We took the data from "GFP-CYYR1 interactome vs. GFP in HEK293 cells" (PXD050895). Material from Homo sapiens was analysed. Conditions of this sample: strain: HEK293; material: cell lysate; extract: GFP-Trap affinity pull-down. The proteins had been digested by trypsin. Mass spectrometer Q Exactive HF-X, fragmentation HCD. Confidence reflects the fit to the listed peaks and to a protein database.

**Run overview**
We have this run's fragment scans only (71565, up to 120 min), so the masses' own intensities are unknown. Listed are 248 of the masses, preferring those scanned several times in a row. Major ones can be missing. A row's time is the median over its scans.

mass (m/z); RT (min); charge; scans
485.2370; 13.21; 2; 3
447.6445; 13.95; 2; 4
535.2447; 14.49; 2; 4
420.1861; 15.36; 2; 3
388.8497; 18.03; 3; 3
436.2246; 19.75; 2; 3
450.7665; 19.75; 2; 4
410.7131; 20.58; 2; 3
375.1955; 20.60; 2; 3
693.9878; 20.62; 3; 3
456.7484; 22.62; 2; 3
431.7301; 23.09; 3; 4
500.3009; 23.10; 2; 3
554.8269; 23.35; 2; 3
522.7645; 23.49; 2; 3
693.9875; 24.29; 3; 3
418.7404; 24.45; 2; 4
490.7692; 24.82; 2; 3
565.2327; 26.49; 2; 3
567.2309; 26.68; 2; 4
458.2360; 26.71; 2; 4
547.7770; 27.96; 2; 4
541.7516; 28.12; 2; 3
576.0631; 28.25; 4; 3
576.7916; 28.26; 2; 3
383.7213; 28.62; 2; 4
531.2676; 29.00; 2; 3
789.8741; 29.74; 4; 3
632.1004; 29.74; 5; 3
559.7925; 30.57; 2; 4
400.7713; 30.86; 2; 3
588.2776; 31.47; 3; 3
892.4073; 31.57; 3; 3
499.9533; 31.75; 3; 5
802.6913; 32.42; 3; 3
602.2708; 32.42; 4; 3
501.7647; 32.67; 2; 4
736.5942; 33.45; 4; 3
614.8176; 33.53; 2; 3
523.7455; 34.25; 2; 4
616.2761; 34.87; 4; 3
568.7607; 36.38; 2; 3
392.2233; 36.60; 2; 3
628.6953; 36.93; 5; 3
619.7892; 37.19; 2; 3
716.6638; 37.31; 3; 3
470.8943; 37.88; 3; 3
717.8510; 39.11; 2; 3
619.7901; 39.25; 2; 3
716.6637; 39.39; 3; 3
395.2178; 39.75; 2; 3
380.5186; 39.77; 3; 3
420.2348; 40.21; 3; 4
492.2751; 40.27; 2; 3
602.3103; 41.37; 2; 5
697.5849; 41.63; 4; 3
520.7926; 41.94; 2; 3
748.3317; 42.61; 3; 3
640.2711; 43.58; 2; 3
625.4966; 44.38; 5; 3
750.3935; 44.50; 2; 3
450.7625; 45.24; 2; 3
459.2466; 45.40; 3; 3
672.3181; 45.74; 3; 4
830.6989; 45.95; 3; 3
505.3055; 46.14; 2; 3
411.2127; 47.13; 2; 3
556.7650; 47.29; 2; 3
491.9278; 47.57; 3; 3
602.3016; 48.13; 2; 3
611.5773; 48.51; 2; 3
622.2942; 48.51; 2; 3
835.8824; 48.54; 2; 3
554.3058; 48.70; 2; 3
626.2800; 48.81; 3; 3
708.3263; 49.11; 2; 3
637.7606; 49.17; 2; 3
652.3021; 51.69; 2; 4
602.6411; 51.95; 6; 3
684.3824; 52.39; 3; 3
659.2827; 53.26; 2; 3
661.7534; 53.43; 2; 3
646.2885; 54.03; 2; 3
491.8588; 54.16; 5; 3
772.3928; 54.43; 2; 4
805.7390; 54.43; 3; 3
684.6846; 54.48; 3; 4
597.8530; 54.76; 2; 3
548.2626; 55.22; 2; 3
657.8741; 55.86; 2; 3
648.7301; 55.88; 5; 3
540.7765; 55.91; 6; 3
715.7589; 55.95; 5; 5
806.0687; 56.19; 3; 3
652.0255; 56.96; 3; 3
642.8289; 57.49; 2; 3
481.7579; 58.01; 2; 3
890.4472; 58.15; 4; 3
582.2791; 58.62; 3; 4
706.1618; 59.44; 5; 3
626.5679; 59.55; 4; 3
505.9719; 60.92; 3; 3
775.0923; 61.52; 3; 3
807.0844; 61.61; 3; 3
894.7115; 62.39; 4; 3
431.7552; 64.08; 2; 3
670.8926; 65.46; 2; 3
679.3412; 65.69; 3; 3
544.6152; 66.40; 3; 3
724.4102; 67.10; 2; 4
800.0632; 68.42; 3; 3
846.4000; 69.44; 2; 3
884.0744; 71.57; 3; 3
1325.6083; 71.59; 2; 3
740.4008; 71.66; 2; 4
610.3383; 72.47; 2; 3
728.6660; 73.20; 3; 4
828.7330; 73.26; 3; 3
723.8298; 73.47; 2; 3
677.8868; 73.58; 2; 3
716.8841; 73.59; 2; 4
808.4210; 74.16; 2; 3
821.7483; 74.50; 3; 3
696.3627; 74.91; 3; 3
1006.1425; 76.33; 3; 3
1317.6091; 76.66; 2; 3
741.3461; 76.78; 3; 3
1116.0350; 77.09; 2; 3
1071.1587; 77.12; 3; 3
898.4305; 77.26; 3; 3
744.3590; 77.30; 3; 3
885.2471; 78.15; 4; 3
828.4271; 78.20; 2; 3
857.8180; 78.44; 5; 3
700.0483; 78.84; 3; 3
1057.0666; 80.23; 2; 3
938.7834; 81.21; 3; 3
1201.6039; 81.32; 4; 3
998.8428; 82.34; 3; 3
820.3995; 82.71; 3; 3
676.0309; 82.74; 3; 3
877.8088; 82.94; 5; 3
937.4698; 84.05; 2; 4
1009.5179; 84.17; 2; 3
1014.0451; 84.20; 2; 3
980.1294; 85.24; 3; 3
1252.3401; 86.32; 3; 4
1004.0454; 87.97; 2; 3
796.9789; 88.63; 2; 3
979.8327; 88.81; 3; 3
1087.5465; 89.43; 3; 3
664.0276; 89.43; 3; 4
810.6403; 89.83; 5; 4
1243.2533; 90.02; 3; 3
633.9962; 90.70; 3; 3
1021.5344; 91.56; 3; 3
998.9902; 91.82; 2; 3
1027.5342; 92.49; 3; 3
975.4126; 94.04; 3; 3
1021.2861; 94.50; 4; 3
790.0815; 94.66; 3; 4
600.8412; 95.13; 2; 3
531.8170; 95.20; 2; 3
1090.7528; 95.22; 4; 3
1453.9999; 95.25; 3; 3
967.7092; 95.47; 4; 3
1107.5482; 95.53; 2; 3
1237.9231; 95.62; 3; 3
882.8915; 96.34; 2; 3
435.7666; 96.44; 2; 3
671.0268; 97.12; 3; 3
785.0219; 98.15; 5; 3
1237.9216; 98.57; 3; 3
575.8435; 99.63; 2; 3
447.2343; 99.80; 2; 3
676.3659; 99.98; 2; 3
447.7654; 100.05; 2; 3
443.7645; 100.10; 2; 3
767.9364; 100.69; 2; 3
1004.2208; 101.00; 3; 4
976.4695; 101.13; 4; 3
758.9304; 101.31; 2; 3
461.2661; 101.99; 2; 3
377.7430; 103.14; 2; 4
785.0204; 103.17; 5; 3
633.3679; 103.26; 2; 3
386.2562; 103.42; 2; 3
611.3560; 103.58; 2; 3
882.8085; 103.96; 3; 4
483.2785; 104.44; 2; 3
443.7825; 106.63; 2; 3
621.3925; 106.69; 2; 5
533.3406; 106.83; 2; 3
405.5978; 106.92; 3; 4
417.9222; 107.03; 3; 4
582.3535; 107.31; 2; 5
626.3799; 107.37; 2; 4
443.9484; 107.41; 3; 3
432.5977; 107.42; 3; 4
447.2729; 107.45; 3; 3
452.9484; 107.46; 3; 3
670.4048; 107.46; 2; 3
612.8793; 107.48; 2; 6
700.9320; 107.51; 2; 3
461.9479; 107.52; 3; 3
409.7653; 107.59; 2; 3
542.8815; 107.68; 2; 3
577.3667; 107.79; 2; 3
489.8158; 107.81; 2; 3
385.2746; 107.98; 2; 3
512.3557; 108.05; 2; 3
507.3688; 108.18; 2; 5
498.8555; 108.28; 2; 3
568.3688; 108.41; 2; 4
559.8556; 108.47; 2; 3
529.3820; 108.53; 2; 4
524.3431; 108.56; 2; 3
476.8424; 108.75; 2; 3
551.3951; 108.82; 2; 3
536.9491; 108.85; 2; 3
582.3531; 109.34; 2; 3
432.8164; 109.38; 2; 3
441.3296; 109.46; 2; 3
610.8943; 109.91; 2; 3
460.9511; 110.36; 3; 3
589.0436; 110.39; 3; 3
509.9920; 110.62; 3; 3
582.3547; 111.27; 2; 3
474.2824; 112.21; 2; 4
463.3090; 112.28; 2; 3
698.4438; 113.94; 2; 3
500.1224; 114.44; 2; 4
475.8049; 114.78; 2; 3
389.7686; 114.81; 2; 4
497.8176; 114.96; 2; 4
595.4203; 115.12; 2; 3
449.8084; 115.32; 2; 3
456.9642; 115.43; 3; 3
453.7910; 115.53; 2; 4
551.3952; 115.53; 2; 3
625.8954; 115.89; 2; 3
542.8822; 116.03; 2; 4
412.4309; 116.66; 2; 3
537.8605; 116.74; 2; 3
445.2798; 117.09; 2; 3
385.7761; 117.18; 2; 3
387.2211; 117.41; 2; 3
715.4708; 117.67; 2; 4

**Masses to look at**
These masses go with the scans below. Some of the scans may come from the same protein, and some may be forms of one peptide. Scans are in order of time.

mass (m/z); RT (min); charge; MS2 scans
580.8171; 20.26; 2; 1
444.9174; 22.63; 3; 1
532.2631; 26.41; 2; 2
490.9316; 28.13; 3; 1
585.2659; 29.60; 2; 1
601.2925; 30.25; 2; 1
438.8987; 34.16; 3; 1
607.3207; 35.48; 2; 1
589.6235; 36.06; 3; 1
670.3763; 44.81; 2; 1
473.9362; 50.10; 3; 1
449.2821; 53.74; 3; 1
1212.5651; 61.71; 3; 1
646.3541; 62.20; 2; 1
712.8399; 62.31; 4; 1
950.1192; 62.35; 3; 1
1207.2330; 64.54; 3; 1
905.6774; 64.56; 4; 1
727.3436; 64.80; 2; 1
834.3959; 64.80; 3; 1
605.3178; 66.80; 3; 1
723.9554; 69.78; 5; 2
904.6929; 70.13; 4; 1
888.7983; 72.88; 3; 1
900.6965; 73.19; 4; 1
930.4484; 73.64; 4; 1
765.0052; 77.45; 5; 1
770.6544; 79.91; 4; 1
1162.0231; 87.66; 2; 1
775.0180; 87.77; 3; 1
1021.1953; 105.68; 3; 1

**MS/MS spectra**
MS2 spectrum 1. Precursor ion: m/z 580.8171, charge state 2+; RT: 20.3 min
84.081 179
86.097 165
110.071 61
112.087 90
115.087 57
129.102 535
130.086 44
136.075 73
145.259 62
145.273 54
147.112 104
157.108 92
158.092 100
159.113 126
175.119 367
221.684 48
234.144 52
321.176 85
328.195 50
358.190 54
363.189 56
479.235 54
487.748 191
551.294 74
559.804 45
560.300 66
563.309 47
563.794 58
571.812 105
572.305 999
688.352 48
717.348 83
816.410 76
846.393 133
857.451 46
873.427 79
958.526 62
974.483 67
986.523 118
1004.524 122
Top hit: RFQQQQGLR
Est. probability: 99%
Peak labels: 86.097 (immonium L/I), 112.087 (immonium R-NH3), 157.108 (y1-H2O), 158.092 (y1-NH3), 175.119 (y1), 328.195 (y3-NH3), 560.300 (b4), 571.812 (p-H2O^2), 572.305 (p-NH3^2), 688.352 (b5), 816.410 (b6), 857.451 (y7), 873.427 (b7), 958.526 (a8), 986.523 (b8), 1004.524 (y8)

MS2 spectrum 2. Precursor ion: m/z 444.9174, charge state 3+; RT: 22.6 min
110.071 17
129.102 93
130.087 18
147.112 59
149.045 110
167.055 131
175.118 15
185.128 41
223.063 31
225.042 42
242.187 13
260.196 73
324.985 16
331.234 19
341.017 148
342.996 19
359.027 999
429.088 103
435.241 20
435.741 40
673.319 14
Top hit: VNTHLASVQHVK
Est. probability: 60%
Competing matches: other (40%)
Peak labels: 110.071 (immonium H), 129.102 (y1-H2O), 130.087 (y1-NH3), 147.112 (y1)

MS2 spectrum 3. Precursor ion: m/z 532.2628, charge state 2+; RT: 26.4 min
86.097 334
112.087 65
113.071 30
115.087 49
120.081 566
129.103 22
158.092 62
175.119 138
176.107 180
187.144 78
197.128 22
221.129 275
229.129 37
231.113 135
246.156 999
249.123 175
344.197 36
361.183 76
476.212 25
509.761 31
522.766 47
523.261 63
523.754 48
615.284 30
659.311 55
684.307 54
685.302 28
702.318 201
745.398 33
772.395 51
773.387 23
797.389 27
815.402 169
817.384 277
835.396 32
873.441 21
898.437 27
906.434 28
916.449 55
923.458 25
Top hit: TFLSNYYR
Est. probability: 90%
Competing matches: FTLSNYYR (5%)
The order of two neighbouring residues is in doubt.
Peak labels, assuming the first: 86.097 (immonium L/I), 112.087 (immonium R-NH3), 120.081 (immonium F), 158.092 (y1-NH3), 175.119 (y1), 221.129 (a2), 231.113 (b2-H2O), 249.123 (b2), 344.197 (b3-H2O), 523.261 (p-H2O^2), 523.754 (p-NH3^2), 615.284 (y4), 684.307 (y5-H2O), 685.302 (y5-NH3), 702.318 (y5), 797.389 (y6-H2O), 815.402 (y6)

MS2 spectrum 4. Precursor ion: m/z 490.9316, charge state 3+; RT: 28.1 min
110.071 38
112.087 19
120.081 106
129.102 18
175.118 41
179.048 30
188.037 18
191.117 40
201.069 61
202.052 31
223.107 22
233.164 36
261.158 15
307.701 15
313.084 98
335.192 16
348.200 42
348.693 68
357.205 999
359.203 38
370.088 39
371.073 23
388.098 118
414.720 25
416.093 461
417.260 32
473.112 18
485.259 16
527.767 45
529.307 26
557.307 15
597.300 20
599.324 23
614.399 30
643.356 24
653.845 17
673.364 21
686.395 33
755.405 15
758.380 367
Top hit: FLRPEDPTRPSR
Est. probability: 99%
Peak labels: 112.087 (immonium R-NH3), 120.081 (immonium F), 175.118 (y1), 233.164 (a2), 261.158 (b2), 348.200 (y6-H2O^2), 348.693 (y6-NH3^2), 357.205 (y6^2), 359.203 (y3), 414.720 (y7^2), 417.260 (b3), 485.259 (p-NH3^3), 527.767 (y9^2), 597.300 (y10-NH3^2), 599.324 (y5-NH3), 643.356 (b5), 653.845 (y11-NH3^2), 758.380 (b6)

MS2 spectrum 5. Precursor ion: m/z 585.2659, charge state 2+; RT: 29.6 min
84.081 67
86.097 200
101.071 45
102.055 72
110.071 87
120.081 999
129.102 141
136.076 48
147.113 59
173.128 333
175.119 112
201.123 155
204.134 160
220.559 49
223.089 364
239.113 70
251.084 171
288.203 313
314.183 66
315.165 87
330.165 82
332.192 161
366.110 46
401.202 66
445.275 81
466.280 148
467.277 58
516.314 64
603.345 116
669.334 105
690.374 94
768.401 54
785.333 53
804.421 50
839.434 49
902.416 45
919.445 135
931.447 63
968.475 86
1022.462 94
Top hit: FCDNSSAIQGK
Est. probability: 99%
Peak labels: 84.081 (immonium K-NH3), 86.097 (immonium L/I), 101.071 (immonium Q), 120.081 (immonium F), 129.102 (y1-H2O), 147.113 (y1), 204.134 (y2), 223.089 (a2), 251.084 (b2), 314.183 (y3-H2O), 315.165 (y3-NH3), 332.192 (y3), 366.110 (b3), 445.275 (y4), 516.314 (y5), 603.345 (y6), 690.374 (y7), 804.421 (y8), 902.416 (y9-NH3), 919.445 (y9), 1022.462 (y10)
Probable co-eluting peptide: SIEAVHEDIR (2+), giving 175.119 (y1), 201.123 (b2), 288.203 (y2), 330.165 (b3), 401.202 (b4), 669.334 (y5), 768.401 (y6), 839.434 (y7), 968.475 (y8)

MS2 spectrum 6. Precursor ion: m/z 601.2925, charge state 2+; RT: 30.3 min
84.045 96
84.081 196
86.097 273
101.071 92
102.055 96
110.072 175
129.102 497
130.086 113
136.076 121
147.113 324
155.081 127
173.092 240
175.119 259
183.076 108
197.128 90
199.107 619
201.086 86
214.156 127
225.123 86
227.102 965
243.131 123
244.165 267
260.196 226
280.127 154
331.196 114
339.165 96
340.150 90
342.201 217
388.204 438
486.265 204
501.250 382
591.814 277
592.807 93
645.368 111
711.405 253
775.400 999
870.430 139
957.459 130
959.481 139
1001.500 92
Top hit: EAPEPGM(ox)EVVK
Est. probability: 90%
Peak labels: 84.045 (immonium E-H2O), 84.081 (immonium K-NH3), 102.055 (a1), 129.102 (y1-H2O), 130.086 (y1-NH3), 147.113 (y1), 173.092 (a2), 183.076 (b2-H2O), 201.086 (b2), 280.127 (b3-H2O), 388.204 (y7^2), 501.250 (y9^2), 711.405 (y7-CH4SO), 775.400 (y7), 1001.500 (y9)

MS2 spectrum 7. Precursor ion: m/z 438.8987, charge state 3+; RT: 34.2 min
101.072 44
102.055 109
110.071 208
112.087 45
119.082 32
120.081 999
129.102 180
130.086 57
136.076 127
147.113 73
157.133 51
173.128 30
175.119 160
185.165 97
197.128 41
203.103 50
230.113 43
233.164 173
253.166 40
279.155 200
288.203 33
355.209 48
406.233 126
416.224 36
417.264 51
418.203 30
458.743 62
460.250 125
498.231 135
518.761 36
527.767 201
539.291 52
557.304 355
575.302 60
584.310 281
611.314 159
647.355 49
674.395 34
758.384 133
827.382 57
Relative to scan 4, this peptide measures about 156.10 Da lighter. The peaks in common include scan 4's b3 and b6. Shifted by that mass, divided by the ion's charge: that scan's y3 to 203.103 (y2 here), y6^2 to 279.155 (y5^2 here).
Top hit: FLRPEDPTRPS
Est. probability: 99%
Peak labels: 102.055 (immonium E), 112.087 (immonium R-NH3), 120.081 (immonium F), 203.103 (y2), 233.164 (a2), 279.155 (y5^2), 355.209 (PTR internal), 417.264 (b3), 460.250 (y4), 498.231 (RPED internal), 518.761 (y9-H2O^2), 527.767 (y9^2), 539.291 (y5-H2O), 557.304 (y5), 575.302 (y10-H2O^2), 584.310 (y10^2), 758.384 (b6)

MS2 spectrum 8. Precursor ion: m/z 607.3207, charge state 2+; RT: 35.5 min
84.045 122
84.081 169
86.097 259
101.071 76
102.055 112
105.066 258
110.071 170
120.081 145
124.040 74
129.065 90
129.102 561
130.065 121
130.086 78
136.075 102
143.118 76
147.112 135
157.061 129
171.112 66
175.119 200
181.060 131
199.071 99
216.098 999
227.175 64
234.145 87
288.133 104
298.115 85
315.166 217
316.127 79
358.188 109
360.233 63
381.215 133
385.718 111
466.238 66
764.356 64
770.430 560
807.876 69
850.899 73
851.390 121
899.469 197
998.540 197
Top hit: SQVEPLFTHR
Est. probability: 90%
Peak labels: 84.045 (immonium E-H2O), 86.097 (immonium L/I), 101.071 (immonium Q), 102.055 (immonium E), 110.071 (immonium H), 120.081 (immonium F), 175.119 (y1), 199.071 (b2-NH3), 216.098 (b2), 315.166 (b3), 385.718 (y6^2), 770.430 (y6), 899.469 (y7), 998.540 (y8)

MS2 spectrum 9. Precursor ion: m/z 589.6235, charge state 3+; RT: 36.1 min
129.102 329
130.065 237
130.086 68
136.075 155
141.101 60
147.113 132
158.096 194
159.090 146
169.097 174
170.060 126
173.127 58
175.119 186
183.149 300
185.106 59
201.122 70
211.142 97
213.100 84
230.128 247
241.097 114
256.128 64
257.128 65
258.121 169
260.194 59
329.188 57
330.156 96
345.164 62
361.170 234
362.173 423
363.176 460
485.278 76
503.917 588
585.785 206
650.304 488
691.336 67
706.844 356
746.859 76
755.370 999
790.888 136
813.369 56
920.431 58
Top hit: WAPLENRSPGPGSGGER
Est. probability: 90%
Peak labels: 141.101 (AP-CO internal), 159.090 (immonium W), 169.097 (AP internal), 175.119 (y1), 183.149 (PL-CO internal), 211.142 (PL internal), 230.128 (a2), 258.121 (b2), 330.156 (y7^2), 503.917 (y15^3), 585.785 (y12^2), 650.304 (y13^2), 706.844 (y14^2), 746.859 (y15-NH3^2), 755.370 (y15^2), 790.888 (y16^2)

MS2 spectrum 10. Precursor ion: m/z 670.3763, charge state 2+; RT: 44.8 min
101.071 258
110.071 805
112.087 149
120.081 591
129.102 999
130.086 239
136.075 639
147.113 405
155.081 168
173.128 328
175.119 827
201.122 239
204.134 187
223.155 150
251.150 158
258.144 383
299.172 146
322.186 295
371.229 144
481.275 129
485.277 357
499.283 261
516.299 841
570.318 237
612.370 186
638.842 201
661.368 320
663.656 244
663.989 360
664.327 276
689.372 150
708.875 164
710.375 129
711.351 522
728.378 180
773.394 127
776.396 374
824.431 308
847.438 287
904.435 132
Top hit: SLGLQLPDGQRR
Est. probability: 99%
Peak labels: 101.071 (immonium Q), 112.087 (immonium R-NH3), 173.128 (a2), 175.119 (y1), 201.122 (b2), 258.144 (b3), 299.172 (GLQ internal), 371.229 (b4), 481.275 (b5-H2O), 499.283 (b5), 516.299 (y4), 570.318 (y10^2), 612.370 (b6), 661.368 (p-H2O^2), 711.351 (y6-NH3), 728.378 (y6), 824.431 (y7-NH3)

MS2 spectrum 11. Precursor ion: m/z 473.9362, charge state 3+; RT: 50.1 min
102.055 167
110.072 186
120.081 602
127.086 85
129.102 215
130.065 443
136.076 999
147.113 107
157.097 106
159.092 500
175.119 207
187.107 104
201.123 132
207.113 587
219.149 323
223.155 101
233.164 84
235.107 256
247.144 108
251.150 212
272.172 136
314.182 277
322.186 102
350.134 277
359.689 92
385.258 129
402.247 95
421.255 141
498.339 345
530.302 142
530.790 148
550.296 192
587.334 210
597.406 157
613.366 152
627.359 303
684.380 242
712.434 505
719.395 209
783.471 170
Top hit: VFLGNGISELSRK
Est. probability: 90%
Peak labels: 102.055 (immonium E), 120.081 (immonium F), 129.102 (y1-H2O), 147.113 (y1), 219.149 (a2), 247.144 (b2), 530.790 (y10^2), 587.334 (y11^2)
Probable co-eluting peptide: YADVIIPR (2+), giving 175.119 (y1), 235.107 (b2), 272.172 (y2), 350.134 (b3), 385.258 (y3), 498.339 (y4), 597.406 (y5), 712.434 (y6), 783.471 (y7)

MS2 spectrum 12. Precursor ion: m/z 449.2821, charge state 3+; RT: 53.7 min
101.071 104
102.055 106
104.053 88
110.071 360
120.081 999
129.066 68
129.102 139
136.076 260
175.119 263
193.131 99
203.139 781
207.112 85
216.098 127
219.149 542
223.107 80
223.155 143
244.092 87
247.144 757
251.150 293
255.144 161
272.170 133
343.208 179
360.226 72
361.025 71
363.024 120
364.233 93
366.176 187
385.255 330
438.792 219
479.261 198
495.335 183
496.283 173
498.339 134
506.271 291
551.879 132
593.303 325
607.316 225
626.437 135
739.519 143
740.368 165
Top hit: NEILHLKLPLR
Est. probability: 98%
Peak labels: 102.055 (immonium E), 110.071 (immonium H), 175.119 (y1), 193.131 (y3^2), 216.098 (a2), 244.092 (b2), 364.233 (ILH internal), 385.255 (y3), 438.792 (y7^2), 495.335 (y8^2), 498.339 (y4), 551.879 (y9^2), 607.316 (b5), 626.437 (y5), 739.519 (y6)
Probable co-eluting peptide: HIDLQFSYAPR (3+), giving 251.150 (b2), 272.170 (y2), 343.208 (y3), 366.176 (b3), 479.261 (b4), 506.271 (y4), 593.303 (y5), 740.368 (y6)

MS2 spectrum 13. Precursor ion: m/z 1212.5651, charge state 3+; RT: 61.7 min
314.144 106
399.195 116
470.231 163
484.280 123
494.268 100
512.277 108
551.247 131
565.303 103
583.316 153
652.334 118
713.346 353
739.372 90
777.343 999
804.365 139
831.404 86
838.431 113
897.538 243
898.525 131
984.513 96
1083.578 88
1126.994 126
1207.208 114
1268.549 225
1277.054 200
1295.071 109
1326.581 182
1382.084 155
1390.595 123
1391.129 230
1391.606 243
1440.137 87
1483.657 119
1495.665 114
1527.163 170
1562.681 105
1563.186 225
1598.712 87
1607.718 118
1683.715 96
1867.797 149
Top hit: IGVGGGAASSVQVQGDNTSDLDFGAVQRGDPEM(ox)EQK
Est. probability: 90%
Peak labels: 484.280 (a7), 494.268 (b7-H2O), 512.277 (b7), 551.247 (y4), 565.303 (b8-H2O), 583.316 (b8), 652.334 (b9-H2O), 739.372 (b10-H2O), 777.343 (y6), 804.365 (y14^2), 838.431 (b11-H2O), 984.513 (b12), 1083.578 (b13), 1126.994 (y20^2), 1268.549 (y23-NH3^2), 1277.054 (y23^2), 1326.581 (y24^2), 1382.084 (y25-NH3^2), 1390.595 (y25^2), 1440.137 (y26^2), 1483.657 (y27^2), 1527.163 (y28^2), 1562.681 (y29^2), 1563.186 (y29^2 M+1), 1607.718 (y14), 1683.715 (y33^2)

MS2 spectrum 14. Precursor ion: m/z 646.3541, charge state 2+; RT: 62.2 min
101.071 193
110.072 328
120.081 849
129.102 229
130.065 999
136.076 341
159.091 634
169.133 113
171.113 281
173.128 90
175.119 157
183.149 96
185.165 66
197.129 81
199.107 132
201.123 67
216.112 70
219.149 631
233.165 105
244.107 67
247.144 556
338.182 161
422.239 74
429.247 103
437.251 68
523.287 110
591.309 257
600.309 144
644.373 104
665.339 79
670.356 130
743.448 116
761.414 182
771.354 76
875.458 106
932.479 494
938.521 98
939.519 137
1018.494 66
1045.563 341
Top hit: VFLGNGISELSR
Est. probability: 99%
Peak labels: 120.081 (immonium F), 171.113 (LG internal), 173.128 (IS-CO internal), 175.119 (y1), 201.123 (IS internal), 219.149 (a2), 247.144 (b2), 523.287 (y10^2), 591.309 (y5), 761.414 (y7), 875.458 (y8), 932.479 (y9), 1045.563 (y10)

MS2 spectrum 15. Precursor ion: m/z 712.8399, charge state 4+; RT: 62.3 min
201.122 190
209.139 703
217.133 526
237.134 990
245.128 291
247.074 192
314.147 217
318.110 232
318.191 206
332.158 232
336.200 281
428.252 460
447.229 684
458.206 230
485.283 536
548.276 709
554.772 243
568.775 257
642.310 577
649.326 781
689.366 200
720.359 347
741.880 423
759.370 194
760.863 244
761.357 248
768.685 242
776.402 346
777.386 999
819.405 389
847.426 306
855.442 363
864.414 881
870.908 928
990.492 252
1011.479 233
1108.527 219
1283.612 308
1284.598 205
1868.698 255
Top hit: HVVFTAETHNFPTGVCPFSGATTGTGGR
Est. probability: 90%
Peak labels: 209.139 (a2), 217.133 (FP-CO internal), 237.134 (b2), 245.128 (FP internal), 314.147 (PFS-H2O internal), 318.191 (b3-H2O), 332.158 (PFS internal), 336.200 (b3), 447.229 (y5), 458.206 (PTGVC internal), 548.276 (y6), 554.772 (y12^2), 568.775 (b10^2), 642.310 (b11^2), 649.326 (y7), 720.359 (y8), 759.370 (y9-H2O), 760.863 (b14-H2O^2), 761.357 (b14-NH3^2), 777.386 (y9), 819.405 (b15^2), 864.414 (y10), 870.908 (b16^2), 1011.479 (y11), 1108.527 (y12), 1283.612 (b11)

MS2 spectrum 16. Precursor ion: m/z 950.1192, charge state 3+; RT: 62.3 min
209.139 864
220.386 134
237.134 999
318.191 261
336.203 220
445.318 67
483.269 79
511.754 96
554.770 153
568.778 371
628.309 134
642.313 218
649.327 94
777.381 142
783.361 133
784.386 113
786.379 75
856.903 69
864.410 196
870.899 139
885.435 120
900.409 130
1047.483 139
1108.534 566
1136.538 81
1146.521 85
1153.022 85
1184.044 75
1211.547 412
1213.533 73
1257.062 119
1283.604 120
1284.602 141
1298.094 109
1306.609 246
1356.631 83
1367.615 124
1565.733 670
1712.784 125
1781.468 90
Same neutral mass as scan 15, in a different charge state and at about the same time. Shared peaks include that scan's b11, b11^2, b16^2, y7, y9, y10, y12 and y12^2.
Top hit: HVVFTAETHNFPTGVCPFSGATTGTGGR
Est. probability: 99%
Peak labels: 209.139 (a2), 237.134 (b2), 318.191 (b3-H2O), 336.203 (b3), 483.269 (b4), 511.754 (b9^2), 554.770 (y12^2), 568.778 (b10^2), 642.313 (b11^2), 649.327 (y7), 777.381 (y9), 783.361 (y17^2), 784.386 (b7), 856.903 (y18^2), 864.410 (y10), 870.899 (b16^2), 885.435 (b8), 1108.534 (y12), 1136.538 (b10), 1211.547 (y13), 1257.062 (y25^2), 1283.604 (b11), 1284.602 (b11 M+1), 1298.094 (y26-NH3^2), 1306.609 (y26^2), 1367.615 (y15), 1565.733 (y17), 1712.784 (y18)

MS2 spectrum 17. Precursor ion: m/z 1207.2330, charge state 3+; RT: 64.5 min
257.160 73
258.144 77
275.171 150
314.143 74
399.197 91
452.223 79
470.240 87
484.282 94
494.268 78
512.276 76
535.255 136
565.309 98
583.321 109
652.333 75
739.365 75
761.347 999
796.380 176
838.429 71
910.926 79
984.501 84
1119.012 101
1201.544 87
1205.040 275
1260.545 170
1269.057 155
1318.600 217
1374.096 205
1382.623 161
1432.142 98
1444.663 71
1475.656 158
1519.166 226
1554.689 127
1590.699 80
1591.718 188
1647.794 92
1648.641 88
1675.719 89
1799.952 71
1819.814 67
Relative to scan 13, the neutral mass is about 16.00 Da lighter. The peaks in common include that scan's b7, b8 and b12. Moved by the same mass, divided by the ion's charge: scan 13's y4 to 535.255, y6 to 761.347, y14^2 to 796.380, y20^2 to 1119.012, y23^2 to 1269.057.
Top hit: IGVGGGAASSVQVQGDNTSDLDFGAVQRGDPEMEQK
Est. probability: 90%
Peak labels: 257.160 (y2-H2O), 258.144 (y2-NH3), 275.171 (y2), 494.268 (b7-H2O), 512.276 (b7), 535.255 (y4), 565.309 (b8-H2O), 583.321 (b8), 652.333 (b9-H2O), 739.365 (b10-H2O), 761.347 (y6), 796.380 (y14^2), 838.429 (b11-H2O), 984.501 (b12), 1119.012 (y20^2), 1201.544 (p-NH3^3), 1205.040 (y22^2), 1260.545 (y23-NH3^2), 1269.057 (y23^2), 1318.600 (y24^2), 1374.096 (y25-NH3^2), 1382.623 (y25^2), 1432.142 (y26^2), 1444.663 (y13), 1475.656 (y27^2), 1519.166 (y28^2), 1554.689 (y29^2)

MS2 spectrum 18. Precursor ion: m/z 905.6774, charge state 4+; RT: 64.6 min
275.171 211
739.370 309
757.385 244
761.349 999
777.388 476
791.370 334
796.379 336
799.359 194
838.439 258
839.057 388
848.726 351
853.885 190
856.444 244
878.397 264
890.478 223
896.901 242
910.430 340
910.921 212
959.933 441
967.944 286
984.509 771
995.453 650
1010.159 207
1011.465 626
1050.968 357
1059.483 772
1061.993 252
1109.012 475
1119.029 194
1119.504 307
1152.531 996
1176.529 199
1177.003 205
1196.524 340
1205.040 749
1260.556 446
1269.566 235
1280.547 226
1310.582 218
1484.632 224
Same neutral mass as scan 17, in a different charge state and at about the same time. Recurring here: that scan's b12, y2, y6, y14^2, y20^2 and y22^2.
Top hit: IGVGGGAASSVQVQGDNTSDLDFGAVQRGDPEMEQK
Est. probability: 90%
Peak labels: 275.171 (y2), 739.370 (b10-H2O), 757.385 (b10), 761.349 (y6), 796.379 (y14^2), 838.439 (b11-H2O), 853.885 (y15^2), 856.444 (b11), 910.430 (y16^2), 967.944 (y17^2), 984.509 (b12), 1011.465 (y18^2), 1061.993 (y19^2), 1119.029 (y20^2), 1176.529 (y21^2), 1196.524 (y22-NH3^2), 1205.040 (y22^2), 1260.556 (y23-NH3^2)

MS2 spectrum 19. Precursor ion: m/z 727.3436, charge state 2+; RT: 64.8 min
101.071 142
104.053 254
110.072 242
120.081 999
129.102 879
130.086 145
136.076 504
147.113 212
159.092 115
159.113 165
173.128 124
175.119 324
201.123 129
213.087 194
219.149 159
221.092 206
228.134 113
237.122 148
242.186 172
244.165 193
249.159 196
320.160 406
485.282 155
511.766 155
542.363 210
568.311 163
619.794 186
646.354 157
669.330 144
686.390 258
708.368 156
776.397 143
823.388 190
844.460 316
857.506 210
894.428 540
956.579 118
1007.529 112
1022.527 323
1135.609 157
Top hit: M(ox)GPSYCLPPTFPK
Est. probability: 90%
Peak labels: 104.053 (immonium M), 120.081 (immonium F), 129.102 (y1-H2O), 130.086 (y1-NH3), 136.076 (immonium Y), 147.113 (y1), 244.165 (y2), 686.390 (y6)

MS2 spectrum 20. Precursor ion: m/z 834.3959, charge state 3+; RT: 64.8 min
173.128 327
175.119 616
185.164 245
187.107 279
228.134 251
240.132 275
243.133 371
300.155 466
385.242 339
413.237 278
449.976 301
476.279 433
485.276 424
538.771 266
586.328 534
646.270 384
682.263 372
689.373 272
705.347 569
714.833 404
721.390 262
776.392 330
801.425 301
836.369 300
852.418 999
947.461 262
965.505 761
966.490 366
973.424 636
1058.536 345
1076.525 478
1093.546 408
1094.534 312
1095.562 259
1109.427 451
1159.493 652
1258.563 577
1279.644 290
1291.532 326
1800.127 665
Top hit: EMEHYFSQGLSVQLFNDGSKGK
Est. probability: 90%
Peak labels: 187.107 (y2-NH3), 476.279 (y5), 538.771 (y10-NH3^2), 646.270 (b11-H2O^2), 705.347 (y7), 852.418 (y8), 965.505 (y9), 1076.525 (y10-NH3), 1093.546 (y10), 1109.427 (b9), 1279.644 (y12), 1291.532 (b11-H2O)

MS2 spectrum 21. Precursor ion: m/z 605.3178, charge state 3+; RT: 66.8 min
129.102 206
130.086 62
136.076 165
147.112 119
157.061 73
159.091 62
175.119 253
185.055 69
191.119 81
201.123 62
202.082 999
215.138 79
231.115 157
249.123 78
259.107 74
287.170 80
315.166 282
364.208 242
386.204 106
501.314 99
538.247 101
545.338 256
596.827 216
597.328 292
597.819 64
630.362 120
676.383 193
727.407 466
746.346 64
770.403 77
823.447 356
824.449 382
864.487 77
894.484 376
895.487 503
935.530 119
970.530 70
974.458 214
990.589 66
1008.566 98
Top hit: LGEHPPDLDLPENLVR
Est. probability: 90%
Peak labels: 175.119 (y1), 364.208 (y6^2), 501.314 (y4), 630.362 (y5), 727.407 (y6), 746.346 (b7), 974.458 (b9)

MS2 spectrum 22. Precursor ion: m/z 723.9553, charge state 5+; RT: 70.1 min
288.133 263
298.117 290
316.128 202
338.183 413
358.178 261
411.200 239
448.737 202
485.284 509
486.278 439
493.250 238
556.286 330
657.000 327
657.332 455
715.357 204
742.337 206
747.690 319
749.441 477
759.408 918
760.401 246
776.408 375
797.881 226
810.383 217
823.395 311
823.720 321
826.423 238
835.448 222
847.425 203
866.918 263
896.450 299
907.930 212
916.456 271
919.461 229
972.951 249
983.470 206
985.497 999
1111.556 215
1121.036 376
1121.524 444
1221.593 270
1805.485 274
Top hit: EWIKPIM(ox)FSGGIGSMEADHISKEAPEPGMEVVK
Est. probability: 55%
Competing matches: other (45%)
Peak labels: 288.133 (a2), 298.117 (b2-H2O), 316.128 (b2), 338.183 (HIS internal), 358.178 (PIM(ox) internal), 411.200 (b3-H2O), 448.737 (b7-H2O^2), 493.250 (y9^2), 657.332 (y12^2), 747.690 (y21^3), 749.441 (b6-H2O), 759.408 (y7), 823.395 (y24^3), 983.470 (b18^2), 985.497 (y9), 1121.036 (y21^2)

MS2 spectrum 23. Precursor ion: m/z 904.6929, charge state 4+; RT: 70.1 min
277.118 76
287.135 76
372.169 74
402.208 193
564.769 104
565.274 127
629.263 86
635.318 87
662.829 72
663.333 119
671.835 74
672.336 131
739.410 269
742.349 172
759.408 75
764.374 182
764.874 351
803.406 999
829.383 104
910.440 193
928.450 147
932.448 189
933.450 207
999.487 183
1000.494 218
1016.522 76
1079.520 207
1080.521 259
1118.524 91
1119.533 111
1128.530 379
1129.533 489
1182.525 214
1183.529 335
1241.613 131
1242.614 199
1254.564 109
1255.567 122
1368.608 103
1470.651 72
Top hit: EWIKPIM(ox)FSGGIGSMEADHISKEAPEPGMEVVK
Est. probability: 35%
Competing matches: EWIKPIMFSGGIGSM(ox)EADHISKEAPEPGMEVVK (25%); other (40%)
The peaks do not settle the modification site.
Peak labels, assuming the first: 759.408 (y7), 910.440 (y17-NH3^2)
Probable co-eluting peptide: AYHEQLSVAEITNACFEPANQM(ox)VK (3+), giving 372.169 (b3), 635.318 (y5), 742.349 (b6), 803.406 (y7), 829.383 (b7), 928.450 (b8), 932.448 (y8), 999.487 (b9), 1079.520 (y9), 1128.530 (b10), 1182.525 (y10), 1241.613 (b11)

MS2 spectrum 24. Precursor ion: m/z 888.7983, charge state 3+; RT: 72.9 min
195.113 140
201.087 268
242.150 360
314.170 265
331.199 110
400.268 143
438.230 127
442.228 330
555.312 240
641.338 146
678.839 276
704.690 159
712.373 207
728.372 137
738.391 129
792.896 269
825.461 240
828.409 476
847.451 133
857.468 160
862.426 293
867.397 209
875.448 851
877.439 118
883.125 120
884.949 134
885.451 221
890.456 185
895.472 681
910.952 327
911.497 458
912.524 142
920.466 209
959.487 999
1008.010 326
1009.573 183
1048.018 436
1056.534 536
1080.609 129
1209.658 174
Top hit: YRLSFAHPPSAEVEAIALATLHDR
Est. probability: 90%
Peak labels: 195.113 (PP internal), 201.087 (AE internal), 314.170 (EAI internal), 438.230 (b7^2), 641.338 (y5), 678.839 (b12^2), 712.373 (y6), 728.372 (b13^2), 738.391 (b6), 792.896 (b14^2), 825.461 (y7), 828.409 (b15^2), 847.451 (a7), 875.448 (b7), 883.125 (p-NH3^3), 884.949 (b16^2), 885.451 (b16^2 M+1), 895.472 (y17^2), 920.466 (b17^2), 1009.573 (y9), 1080.609 (y10), 1209.658 (y11)

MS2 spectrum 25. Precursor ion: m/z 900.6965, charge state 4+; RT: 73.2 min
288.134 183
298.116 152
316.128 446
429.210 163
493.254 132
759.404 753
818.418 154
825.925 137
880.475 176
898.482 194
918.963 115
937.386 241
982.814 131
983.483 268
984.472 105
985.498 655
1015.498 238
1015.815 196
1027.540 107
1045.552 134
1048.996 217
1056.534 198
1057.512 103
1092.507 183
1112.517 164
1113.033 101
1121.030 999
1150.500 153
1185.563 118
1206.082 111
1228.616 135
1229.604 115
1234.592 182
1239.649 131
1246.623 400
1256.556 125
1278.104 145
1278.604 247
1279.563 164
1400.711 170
Top hit: EWIKPIMFSGGIGSMEADHISKEAPEPGMEVVK
Est. probability: 99%
Peak labels: 288.134 (a2), 298.116 (b2-H2O), 316.128 (b2), 429.210 (b3), 493.254 (y9^2), 759.404 (y7), 825.925 (y15^2), 880.475 (b7-H2O), 898.482 (b7), 918.963 (y17^2), 982.814 (y28^3), 983.483 (y18^2), 985.498 (y9), 1027.540 (b8-H2O), 1045.552 (b8), 1048.996 (y19^2), 1056.534 (y10), 1092.507 (y20^2), 1112.517 (y21-NH3^2), 1121.030 (y21^2), 1185.563 (y11), 1206.082 (y23^2), 1228.616 (b11-H2O), 1229.604 (b11-NH3), 1234.592 (y24^2), 1246.623 (b11), 1278.104 (y25^2), 1278.604 (y25^2 M+1), 1400.711 (y13)

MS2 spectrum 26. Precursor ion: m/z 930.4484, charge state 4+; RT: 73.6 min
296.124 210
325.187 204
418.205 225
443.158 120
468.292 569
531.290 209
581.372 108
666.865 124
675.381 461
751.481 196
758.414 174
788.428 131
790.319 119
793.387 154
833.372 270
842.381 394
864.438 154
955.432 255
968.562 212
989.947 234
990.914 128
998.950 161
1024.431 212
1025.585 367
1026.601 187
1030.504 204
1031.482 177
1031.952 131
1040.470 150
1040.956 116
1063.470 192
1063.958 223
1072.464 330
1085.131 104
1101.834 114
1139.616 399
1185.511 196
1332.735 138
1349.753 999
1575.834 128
Top hit: M(ox)TEQHFPHPIQSFSPESM(ox)PEPLNGPINILGEGR
Est. probability: 90%
Peak labels: 325.187 (PLN internal), 418.205 (y4), 531.290 (y5), 666.865 (y13-NH3^2), 675.381 (y13^2), 758.414 (y7), 788.428 (y15^2), 790.319 (b6), 833.372 (b14-H2O^2), 842.381 (b14^2), 955.432 (b16^2), 989.947 (b17-H2O^2), 998.950 (b17^2), 1024.431 (b8), 1063.958 (b18-NH3^2), 1072.464 (b18^2), 1139.616 (y11), 1185.511 (b20^2), 1332.735 (y13-NH3), 1349.753 (y13)

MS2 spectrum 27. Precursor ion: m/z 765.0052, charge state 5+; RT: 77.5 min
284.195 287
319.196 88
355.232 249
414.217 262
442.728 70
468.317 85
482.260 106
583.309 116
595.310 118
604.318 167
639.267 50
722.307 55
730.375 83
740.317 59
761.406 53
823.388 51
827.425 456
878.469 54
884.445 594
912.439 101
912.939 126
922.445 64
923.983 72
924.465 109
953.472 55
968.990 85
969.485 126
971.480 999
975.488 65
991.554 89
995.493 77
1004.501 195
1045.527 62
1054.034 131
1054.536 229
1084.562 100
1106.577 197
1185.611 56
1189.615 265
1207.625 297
Top hit: VGTETVRAPGSLVISAYAVCPDITATVTPDLKHPEGR
Est. probability: 60%
Competing matches: other (40%)
Peak labels: 761.406 (y14^2), 878.469 (b18-NH3^2), 923.983 (y17^2), 975.488 (y18^2)
Probable co-eluting peptide: ALVAIGTHDLDTLSGPFTYTAK (3+), giving 284.195 (b3), 319.196 (y3), 355.232 (b4), 468.317 (b5), 482.260 (y4), 583.309 (y5), 730.375 (y6), 827.425 (y7), 971.480 (y9), 991.554 (b10), 1084.562 (y10), 1106.577 (b11), 1185.611 (y11), 1207.625 (b12)

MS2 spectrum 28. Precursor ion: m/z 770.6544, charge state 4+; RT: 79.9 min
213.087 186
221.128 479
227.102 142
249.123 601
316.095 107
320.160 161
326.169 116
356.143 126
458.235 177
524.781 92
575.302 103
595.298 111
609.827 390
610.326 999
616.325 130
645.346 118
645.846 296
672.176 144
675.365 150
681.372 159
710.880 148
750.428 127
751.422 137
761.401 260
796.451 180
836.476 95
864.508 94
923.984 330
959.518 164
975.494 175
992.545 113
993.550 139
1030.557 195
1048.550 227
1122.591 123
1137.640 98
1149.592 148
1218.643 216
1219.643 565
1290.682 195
Top hit: APGSLVISAYAVCPDITATVTPDLKHPEGR as its M+1 isotope
Est. probability: 90%
Peak labels: 316.095 (CPD internal), 326.169 (PDI internal), 458.235 (y4), 524.781 (y9^2), 575.302 (y10^2), 595.298 (y5), 616.325 (y17^3), 675.365 (y12^2), 710.880 (y13^2), 761.401 (y14^2), 796.451 (b9), 836.476 (y7), 923.984 (y17^2), 959.518 (b10), 975.494 (y18^2), 1030.557 (b11), 1048.550 (y9), 1149.592 (y10)

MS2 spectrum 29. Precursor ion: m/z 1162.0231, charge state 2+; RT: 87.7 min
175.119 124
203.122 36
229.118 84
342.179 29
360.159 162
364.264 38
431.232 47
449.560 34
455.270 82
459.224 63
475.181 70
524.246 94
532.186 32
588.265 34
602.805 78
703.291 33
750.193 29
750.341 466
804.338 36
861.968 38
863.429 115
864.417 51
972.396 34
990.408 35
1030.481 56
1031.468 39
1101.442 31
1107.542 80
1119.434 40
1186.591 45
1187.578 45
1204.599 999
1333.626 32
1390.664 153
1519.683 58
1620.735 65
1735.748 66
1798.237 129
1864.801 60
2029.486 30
Top hit: LDMVEDTEGEPPFLPESFDR
Est. probability: 99%
Peak labels: 175.119 (y1), 229.118 (b2), 342.179 (PPF internal), 360.159 (b3), 431.232 (a4), 459.224 (b4), 475.181 (DMVE internal), 524.246 (y4), 588.265 (b5), 602.805 (y10^2), 703.291 (b6), 750.341 (y6), 804.338 (b7), 863.429 (y7), 972.396 (b9-H2O), 990.408 (b9), 1101.442 (b10-H2O), 1107.542 (y9), 1119.434 (b10), 1186.591 (y10-H2O), 1187.578 (y10-NH3), 1204.599 (y10), 1333.626 (y11), 1390.664 (y12), 1519.683 (y13), 1620.735 (y14), 1735.748 (y15), 1864.801 (y16)

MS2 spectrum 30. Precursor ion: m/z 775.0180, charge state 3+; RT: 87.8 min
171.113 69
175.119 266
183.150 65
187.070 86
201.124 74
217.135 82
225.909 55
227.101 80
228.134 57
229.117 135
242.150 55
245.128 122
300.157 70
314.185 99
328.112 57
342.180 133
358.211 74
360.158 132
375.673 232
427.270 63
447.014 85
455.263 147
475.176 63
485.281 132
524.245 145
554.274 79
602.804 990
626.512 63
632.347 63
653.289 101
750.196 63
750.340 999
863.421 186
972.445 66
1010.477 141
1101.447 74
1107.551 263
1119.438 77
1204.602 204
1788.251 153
The same neutral mass as scan 29, in a different charge state and at about the same time. Recurring here: that scan's b10, y1, y4, y6, y7, y9, y10 and y10^2.
Top hit: LDMVEDTEGEPPFLPESFDR
Est. probability: 99%
Peak labels: 175.119 (y1), 187.070 (EG internal), 201.124 (a2), 227.101 (EP internal), 229.117 (b2), 245.128 (PF internal), 342.180 (PPF internal), 358.211 (PFL internal), 360.158 (b3), 375.673 (y6^2), 455.263 (PPFL internal), 524.245 (y4), 554.274 (y9^2), 602.804 (y10^2), 653.289 (y5), 750.340 (y6), 863.421 (y7), 1010.477 (y8), 1101.447 (b10-H2O), 1107.551 (y9), 1119.438 (b10), 1204.602 (y10)

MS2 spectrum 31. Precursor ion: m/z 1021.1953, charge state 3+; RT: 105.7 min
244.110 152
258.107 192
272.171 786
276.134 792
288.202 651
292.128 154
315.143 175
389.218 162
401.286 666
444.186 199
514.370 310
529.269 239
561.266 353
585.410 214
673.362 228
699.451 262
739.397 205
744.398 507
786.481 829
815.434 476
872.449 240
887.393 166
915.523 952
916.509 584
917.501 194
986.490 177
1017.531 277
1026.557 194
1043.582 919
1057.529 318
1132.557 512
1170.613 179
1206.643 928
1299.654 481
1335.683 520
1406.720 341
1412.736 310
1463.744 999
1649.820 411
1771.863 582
Top hit: FQLGDPTLNALEIWGAEYQESNALLLR
Est. probability: 99%
Peak labels: 258.107 (QE internal), 276.134 (b2), 288.202 (y2), 292.128 (YQ internal), 315.143 (WGA internal), 389.218 (b3), 401.286 (y3), 444.186 (WGAE internal), 514.370 (y4), 561.266 (b5), 585.410 (y5), 699.451 (y6), 786.481 (y7), 872.449 (b8), 915.523 (y8), 986.490 (b9), 1026.557 (y9-NH3), 1043.582 (y9), 1057.529 (b10), 1170.613 (b11), 1206.643 (y10), 1299.654 (b12), 1335.683 (y11), 1406.720 (y12), 1412.736 (b13), 1463.744 (y13), 1649.820 (y14)

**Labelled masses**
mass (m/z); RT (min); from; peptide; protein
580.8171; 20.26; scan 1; RFQQQQGLR; PFAS
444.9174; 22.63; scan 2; VNTHLASVQHVK (uncertain); NSUN6, if the peptide is right
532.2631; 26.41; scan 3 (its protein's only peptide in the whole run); TFLSNYYR; NDST4 (rests on one peptide)
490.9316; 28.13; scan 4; FLRPEDPTRPSR; PFAS
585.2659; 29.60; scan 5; FCDNSSAIQGK; PFAS
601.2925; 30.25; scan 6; EAPEPGM(ox)EVVK; PFAS
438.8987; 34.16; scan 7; FLRPEDPTRPS; PFAS
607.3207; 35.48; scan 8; SQVEPLFTHR; WDR73
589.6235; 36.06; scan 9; WAPLENRSPGPGSGGER; WDR73
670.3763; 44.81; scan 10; SLGLQLPDGQRR; PFAS
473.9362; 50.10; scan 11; VFLGNGISELSRK; NSUN6
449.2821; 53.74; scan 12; NEILHLKLPLR; WDR73
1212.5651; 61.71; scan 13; IGVGGGAASSVQVQGDNTSDLDFGAVQRGDPEM(ox)EQK; PFAS
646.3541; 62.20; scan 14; VFLGNGISELSR; NSUN6
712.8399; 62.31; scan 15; HVVFTAETHNFPTGVCPFSGATTGTGGR; PFAS
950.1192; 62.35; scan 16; HVVFTAETHNFPTGVCPFSGATTGTGGR; PFAS
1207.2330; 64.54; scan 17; IGVGGGAASSVQVQGDNTSDLDFGAVQRGDPEMEQK; PFAS
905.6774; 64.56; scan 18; IGVGGGAASSVQVQGDNTSDLDFGAVQRGDPEMEQK; PFAS
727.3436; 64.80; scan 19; M(ox)GPSYCLPPTFPK; PFAS
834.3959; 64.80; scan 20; EMEHYFSQGLSVQLFNDGSKGK; PGM3
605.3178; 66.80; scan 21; LGEHPPDLDLPENLVR; PFAS
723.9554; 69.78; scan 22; EWIKPIM(ox)FSGGIGSMEADHISKEAPEPGMEVVK (uncertain); PFAS, if the peptide is right
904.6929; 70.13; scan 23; EWIKPIM(ox)FSGGIGSMEADHISKEAPEPGMEVVK (only a guess); PFAS, if the peptide is right
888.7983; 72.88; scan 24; YRLSFAHPPSAEVEAIALATLHDR; PFAS
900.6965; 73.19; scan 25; EWIKPIMFSGGIGSMEADHISKEAPEPGMEVVK; PFAS
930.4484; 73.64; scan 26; M(ox)TEQHFPHPIQSFSPESM(ox)PEPLNGPINILGEGR; PFAS
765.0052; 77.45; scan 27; VGTETVRAPGSLVISAYAVCPDITATVTPDLKHPEGR (uncertain); PFAS, if the peptide is right
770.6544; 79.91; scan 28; APGSLVISAYAVCPDITATVTPDLKHPEGR as its M+1 isotope; PFAS
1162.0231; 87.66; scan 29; LDMVEDTEGEPPFLPESFDR; NSUN6
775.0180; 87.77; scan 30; LDMVEDTEGEPPFLPESFDR; NSUN6
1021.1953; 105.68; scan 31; FQLGDPTLNALEIWGAEYQESNALLLR; PFAS

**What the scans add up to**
- Scans 1, 4, 5, 6, 7, 10, 13, 15, 16, 17, 18, 19, 21, 24, 25, 26, 28 and 31: 15 peptides of Phosphoribosylformylglycinamidine synthase (PFAS, O15067). These scans cover residues 125-181, 269-279, 283-330, 407-451, 459-494, 542-568, 819-848, 875-890 and 1039-1051 of its 1338 residues. Scans 22, 23 and 27 may belong here too.
- Scans 8, 9 and 12: 3 peptides of Integrator complex assembly factor WDR73 (WDR73, Q6P4I2). These scans cover residues 49-59, 209-225 and 319-328 of its 378 residues.
- Scans 11, 14, 29 and 30: 3 peptides of tRNA (cytosine(72)-C(5))-methyltransferase NSUN6 (NSUN6, Q8TEA1). These scans cover residues 170-182 and 300-319 of its 469 residues. Scan 2 may belong here too.